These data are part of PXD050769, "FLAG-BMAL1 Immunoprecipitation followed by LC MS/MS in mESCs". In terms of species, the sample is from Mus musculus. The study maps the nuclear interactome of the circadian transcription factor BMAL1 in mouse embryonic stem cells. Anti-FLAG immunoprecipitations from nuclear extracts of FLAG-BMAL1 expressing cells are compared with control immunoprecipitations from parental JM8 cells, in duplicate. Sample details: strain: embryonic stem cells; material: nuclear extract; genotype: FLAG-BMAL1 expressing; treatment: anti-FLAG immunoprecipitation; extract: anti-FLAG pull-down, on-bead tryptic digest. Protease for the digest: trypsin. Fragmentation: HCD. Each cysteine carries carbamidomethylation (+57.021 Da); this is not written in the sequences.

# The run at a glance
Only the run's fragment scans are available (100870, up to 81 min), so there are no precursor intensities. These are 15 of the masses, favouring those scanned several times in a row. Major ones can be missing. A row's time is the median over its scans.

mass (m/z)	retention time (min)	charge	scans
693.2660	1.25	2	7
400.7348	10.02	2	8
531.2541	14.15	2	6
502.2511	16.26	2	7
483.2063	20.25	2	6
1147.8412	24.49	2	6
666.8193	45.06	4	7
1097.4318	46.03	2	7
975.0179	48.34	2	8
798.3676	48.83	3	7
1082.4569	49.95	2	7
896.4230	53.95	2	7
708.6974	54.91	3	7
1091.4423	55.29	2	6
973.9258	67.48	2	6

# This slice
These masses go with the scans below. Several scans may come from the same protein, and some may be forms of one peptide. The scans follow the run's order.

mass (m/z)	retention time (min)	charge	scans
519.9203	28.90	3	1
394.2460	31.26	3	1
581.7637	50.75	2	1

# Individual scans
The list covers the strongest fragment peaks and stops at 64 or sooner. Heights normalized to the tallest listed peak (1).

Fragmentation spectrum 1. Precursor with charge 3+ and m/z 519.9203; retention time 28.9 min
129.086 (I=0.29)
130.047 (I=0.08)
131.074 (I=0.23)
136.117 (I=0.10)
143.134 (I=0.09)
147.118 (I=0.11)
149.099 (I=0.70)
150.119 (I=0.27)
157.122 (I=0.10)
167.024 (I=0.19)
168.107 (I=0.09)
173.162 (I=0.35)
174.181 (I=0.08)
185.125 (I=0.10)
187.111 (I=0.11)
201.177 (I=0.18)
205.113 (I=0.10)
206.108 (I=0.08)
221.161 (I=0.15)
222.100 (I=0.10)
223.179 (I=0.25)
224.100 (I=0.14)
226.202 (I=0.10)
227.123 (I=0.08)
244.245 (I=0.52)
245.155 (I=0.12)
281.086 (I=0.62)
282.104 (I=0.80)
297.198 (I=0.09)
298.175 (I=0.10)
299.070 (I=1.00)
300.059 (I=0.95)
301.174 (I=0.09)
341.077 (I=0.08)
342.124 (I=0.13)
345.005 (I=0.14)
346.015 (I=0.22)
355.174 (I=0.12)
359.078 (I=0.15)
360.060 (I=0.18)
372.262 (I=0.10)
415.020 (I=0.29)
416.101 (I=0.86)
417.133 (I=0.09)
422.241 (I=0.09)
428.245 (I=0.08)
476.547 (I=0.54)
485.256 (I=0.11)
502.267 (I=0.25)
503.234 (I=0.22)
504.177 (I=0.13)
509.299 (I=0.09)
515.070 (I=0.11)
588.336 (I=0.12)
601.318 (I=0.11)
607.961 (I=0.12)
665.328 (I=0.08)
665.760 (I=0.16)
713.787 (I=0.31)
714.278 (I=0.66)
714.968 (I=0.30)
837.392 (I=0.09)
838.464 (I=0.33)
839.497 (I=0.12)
Plausible peptides:
- MPDNEELKVEEPK (0.90)
Identified fragments:
129.086 (I=0.29) ?
130.047 (I=0.08) ?
131.074 (I=0.23) ?
136.117 (I=0.10) ?
143.134 (I=0.09) ?
147.118 (I=0.11) y(1)
149.099 (I=0.70) ?
150.119 (I=0.27) ?
157.122 (I=0.10) ?
167.024 (I=0.19) ?
168.107 (I=0.09) ?
173.162 (I=0.35) ?
174.181 (I=0.08) ?
185.125 (I=0.10) ?
187.111 (I=0.11) y(3)++
201.177 (I=0.18) ?
205.113 (I=0.10) ?
206.108 (I=0.08) ?
221.161 (I=0.15) ?
222.100 (I=0.10) ?
223.179 (I=0.25) ?
224.100 (I=0.14) ?
226.202 (I=0.10) ?
227.123 (I=0.08) ?
244.245 (I=0.52) ?
245.155 (I=0.12) ?
281.086 (I=0.62) ?
282.104 (I=0.80) ?
297.198 (I=0.09) ?
298.175 (I=0.10) ?
299.070 (I=1.00) ?
300.059 (I=0.95) ?
301.174 (I=0.09) y(5)++
341.077 (I=0.08) ?
342.124 (I=0.13) ?
345.005 (I=0.14) ?
346.015 (I=0.22) ?
355.174 (I=0.12) ?
359.078 (I=0.15) ?
360.060 (I=0.18) ?
372.262 (I=0.10) ?
415.020 (I=0.29) ?
416.101 (I=0.86) ?
417.133 (I=0.09) ?
422.241 (I=0.09) ?
428.245 (I=0.08) ?
476.547 (I=0.54) ?
485.256 (I=0.11) ?
502.267 (I=0.25) y(4)
503.234 (I=0.22) ?
504.177 (I=0.13) ?
509.299 (I=0.09) ?
515.070 (I=0.11) ?
588.336 (I=0.12) ?
601.318 (I=0.11) y(5)
607.961 (I=0.12) ?
665.328 (I=0.08) y(11)++
665.760 (I=0.16) ?
713.787 (I=0.31) ?
714.278 (I=0.66) ?
714.968 (I=0.30) ?
837.392 (I=0.09) ?
838.464 (I=0.33) ?
839.497 (I=0.12) ?

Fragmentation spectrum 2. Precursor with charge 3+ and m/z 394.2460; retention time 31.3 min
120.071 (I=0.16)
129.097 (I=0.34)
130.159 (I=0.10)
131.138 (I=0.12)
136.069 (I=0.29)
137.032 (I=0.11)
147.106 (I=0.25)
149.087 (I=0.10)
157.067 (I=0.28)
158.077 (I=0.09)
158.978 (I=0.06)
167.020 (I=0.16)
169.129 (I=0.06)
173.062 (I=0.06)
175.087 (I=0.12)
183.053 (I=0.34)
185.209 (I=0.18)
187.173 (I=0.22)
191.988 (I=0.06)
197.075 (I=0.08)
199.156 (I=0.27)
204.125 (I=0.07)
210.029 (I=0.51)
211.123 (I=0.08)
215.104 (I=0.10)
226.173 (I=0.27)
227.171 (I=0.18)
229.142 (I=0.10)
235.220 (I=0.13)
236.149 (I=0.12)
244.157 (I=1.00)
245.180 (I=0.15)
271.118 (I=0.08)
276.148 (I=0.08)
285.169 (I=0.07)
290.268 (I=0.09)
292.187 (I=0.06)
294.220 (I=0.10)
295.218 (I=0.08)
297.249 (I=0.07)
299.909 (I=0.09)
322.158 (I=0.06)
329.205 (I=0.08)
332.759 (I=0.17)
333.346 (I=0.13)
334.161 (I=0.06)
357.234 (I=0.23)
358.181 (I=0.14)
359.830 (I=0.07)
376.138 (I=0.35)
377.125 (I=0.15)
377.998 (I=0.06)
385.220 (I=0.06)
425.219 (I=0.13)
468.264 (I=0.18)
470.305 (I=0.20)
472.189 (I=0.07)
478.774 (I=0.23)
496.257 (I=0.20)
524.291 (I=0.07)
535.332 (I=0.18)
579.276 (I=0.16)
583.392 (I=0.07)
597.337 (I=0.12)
Plausible peptides:
- GRGPGATLILPK selected as M+1 (0.75)
Identified fragments:
120.071 (I=0.16) ?
129.097 (I=0.34) ?
130.159 (I=0.10) ?
131.138 (I=0.12) ?
136.069 (I=0.29) ?
137.032 (I=0.11) ?
147.106 (I=0.25) ?
149.087 (I=0.10) ?
157.067 (I=0.28) ?
158.077 (I=0.09) ?
158.978 (I=0.06) ?
167.020 (I=0.16) ?
169.129 (I=0.06) ?
173.062 (I=0.06) ?
175.087 (I=0.12) ?
183.053 (I=0.34) ?
185.209 (I=0.18) ?
187.173 (I=0.22) ?
191.988 (I=0.06) ?
197.075 (I=0.08) ?
199.156 (I=0.27) ?
204.125 (I=0.07) ?
210.029 (I=0.51) ?
211.123 (I=0.08) ?
215.104 (I=0.10) ?
226.173 (I=0.27) ?
227.171 (I=0.18) ?
229.142 (I=0.10) ?
235.220 (I=0.13) ?
236.149 (I=0.12) ?
244.157 (I=1.00) y(2)
245.180 (I=0.15) ?
271.118 (I=0.08) ?
276.148 (I=0.08) ?
285.169 (I=0.07) ?
290.268 (I=0.09) ?
292.187 (I=0.06) ?
294.220 (I=0.10) ?
295.218 (I=0.08) ?
297.249 (I=0.07) ?
299.909 (I=0.09) ?
322.158 (I=0.06) ?
329.205 (I=0.08) ?
332.759 (I=0.17) ?
333.346 (I=0.13) ?
334.161 (I=0.06) ?
357.234 (I=0.23) ?
358.181 (I=0.14) ?
359.830 (I=0.07) ?
376.138 (I=0.35) ?
377.125 (I=0.15) ?
377.998 (I=0.06) ?
385.220 (I=0.06) ?
425.219 (I=0.13) b(5)
468.264 (I=0.18) a(6)
470.305 (I=0.20) ?
472.189 (I=0.07) ?
478.774 (I=0.23) ?
496.257 (I=0.20) b(6)
524.291 (I=0.07) ?
535.332 (I=0.18) ?
579.276 (I=0.16) ?
583.392 (I=0.07) ?
597.337 (I=0.12) ?

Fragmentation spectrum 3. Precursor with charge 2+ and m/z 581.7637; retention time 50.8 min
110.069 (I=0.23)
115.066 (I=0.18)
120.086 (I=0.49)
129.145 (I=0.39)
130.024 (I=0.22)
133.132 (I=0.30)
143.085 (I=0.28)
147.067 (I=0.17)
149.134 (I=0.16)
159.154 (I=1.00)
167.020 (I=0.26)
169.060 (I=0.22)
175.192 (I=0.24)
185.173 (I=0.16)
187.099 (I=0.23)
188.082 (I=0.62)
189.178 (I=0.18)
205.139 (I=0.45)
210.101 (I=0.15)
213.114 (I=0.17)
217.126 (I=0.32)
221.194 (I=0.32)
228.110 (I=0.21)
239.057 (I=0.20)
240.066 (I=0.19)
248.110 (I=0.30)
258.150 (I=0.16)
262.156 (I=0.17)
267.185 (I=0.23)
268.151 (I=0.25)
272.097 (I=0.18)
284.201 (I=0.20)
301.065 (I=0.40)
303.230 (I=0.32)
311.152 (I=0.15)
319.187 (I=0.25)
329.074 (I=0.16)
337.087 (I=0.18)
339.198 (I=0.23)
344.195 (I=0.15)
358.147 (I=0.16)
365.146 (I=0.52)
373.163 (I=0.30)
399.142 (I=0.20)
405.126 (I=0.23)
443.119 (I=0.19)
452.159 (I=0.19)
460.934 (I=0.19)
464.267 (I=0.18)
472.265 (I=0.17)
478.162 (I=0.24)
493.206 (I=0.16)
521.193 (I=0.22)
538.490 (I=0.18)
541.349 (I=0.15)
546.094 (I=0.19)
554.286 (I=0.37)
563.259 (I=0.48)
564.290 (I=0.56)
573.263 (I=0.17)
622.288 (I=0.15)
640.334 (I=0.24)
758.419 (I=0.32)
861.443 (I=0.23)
Plausible peptides:
- AAETPAVASCW (0.80)
Identified fragments:
110.069 (I=0.23) ?
115.066 (I=0.18) ?
120.086 (I=0.49) ?
129.145 (I=0.39) ?
130.024 (I=0.22) ?
133.132 (I=0.30) ?
143.085 (I=0.28) b(2)
147.067 (I=0.17) ?
149.134 (I=0.16) ?
159.154 (I=1.00) ?
167.020 (I=0.26) ?
169.060 (I=0.22) ?
175.192 (I=0.24) ?
185.173 (I=0.16) ?
187.099 (I=0.23) ?
188.082 (I=0.62) ?
189.178 (I=0.18) ?
205.139 (I=0.45) ?
210.101 (I=0.15) ?
213.114 (I=0.17) ?
217.126 (I=0.32) ?
221.194 (I=0.32) ?
228.110 (I=0.21) ?
239.057 (I=0.20) ?
240.066 (I=0.19) ?
248.110 (I=0.30) ?
258.150 (I=0.16) ?
262.156 (I=0.17) ?
267.185 (I=0.23) ?
268.151 (I=0.25) ?
272.097 (I=0.18) ?
284.201 (I=0.20) ?
301.065 (I=0.40) ?
303.230 (I=0.32) ?
311.152 (I=0.15) ?
319.187 (I=0.25) ?
329.074 (I=0.16) ?
337.087 (I=0.18) ?
339.198 (I=0.23) ?
344.195 (I=0.15) ?
358.147 (I=0.16) ?
365.146 (I=0.52) ?
373.163 (I=0.30) b(4)
399.142 (I=0.20) ?
405.126 (I=0.23) ?
443.119 (I=0.19) ?
452.159 (I=0.19) y(3)
460.934 (I=0.19) ?
464.267 (I=0.18) ?
472.265 (I=0.17) ?
478.162 (I=0.24) ?
493.206 (I=0.16) ?
521.193 (I=0.22) ?
538.490 (I=0.18) ?
541.349 (I=0.15) ?
546.094 (I=0.19) ?
554.286 (I=0.37) ?
563.259 (I=0.48) ?
564.290 (I=0.56) ?
573.263 (I=0.17) precursor-NH3++
622.288 (I=0.15) y(5)
640.334 (I=0.24) b(7)
758.419 (I=0.32) ?
861.443 (I=0.23) ?

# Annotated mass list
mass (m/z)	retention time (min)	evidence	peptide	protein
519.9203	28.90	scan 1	MPDNEELKVEEPK	Zscan10
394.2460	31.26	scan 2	GRGPGATLILPK selected as M+1 (uncertain)	Ice1, if the peptide is right
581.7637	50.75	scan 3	AAETPAVASCW (uncertain)	Srrm2, if the peptide is right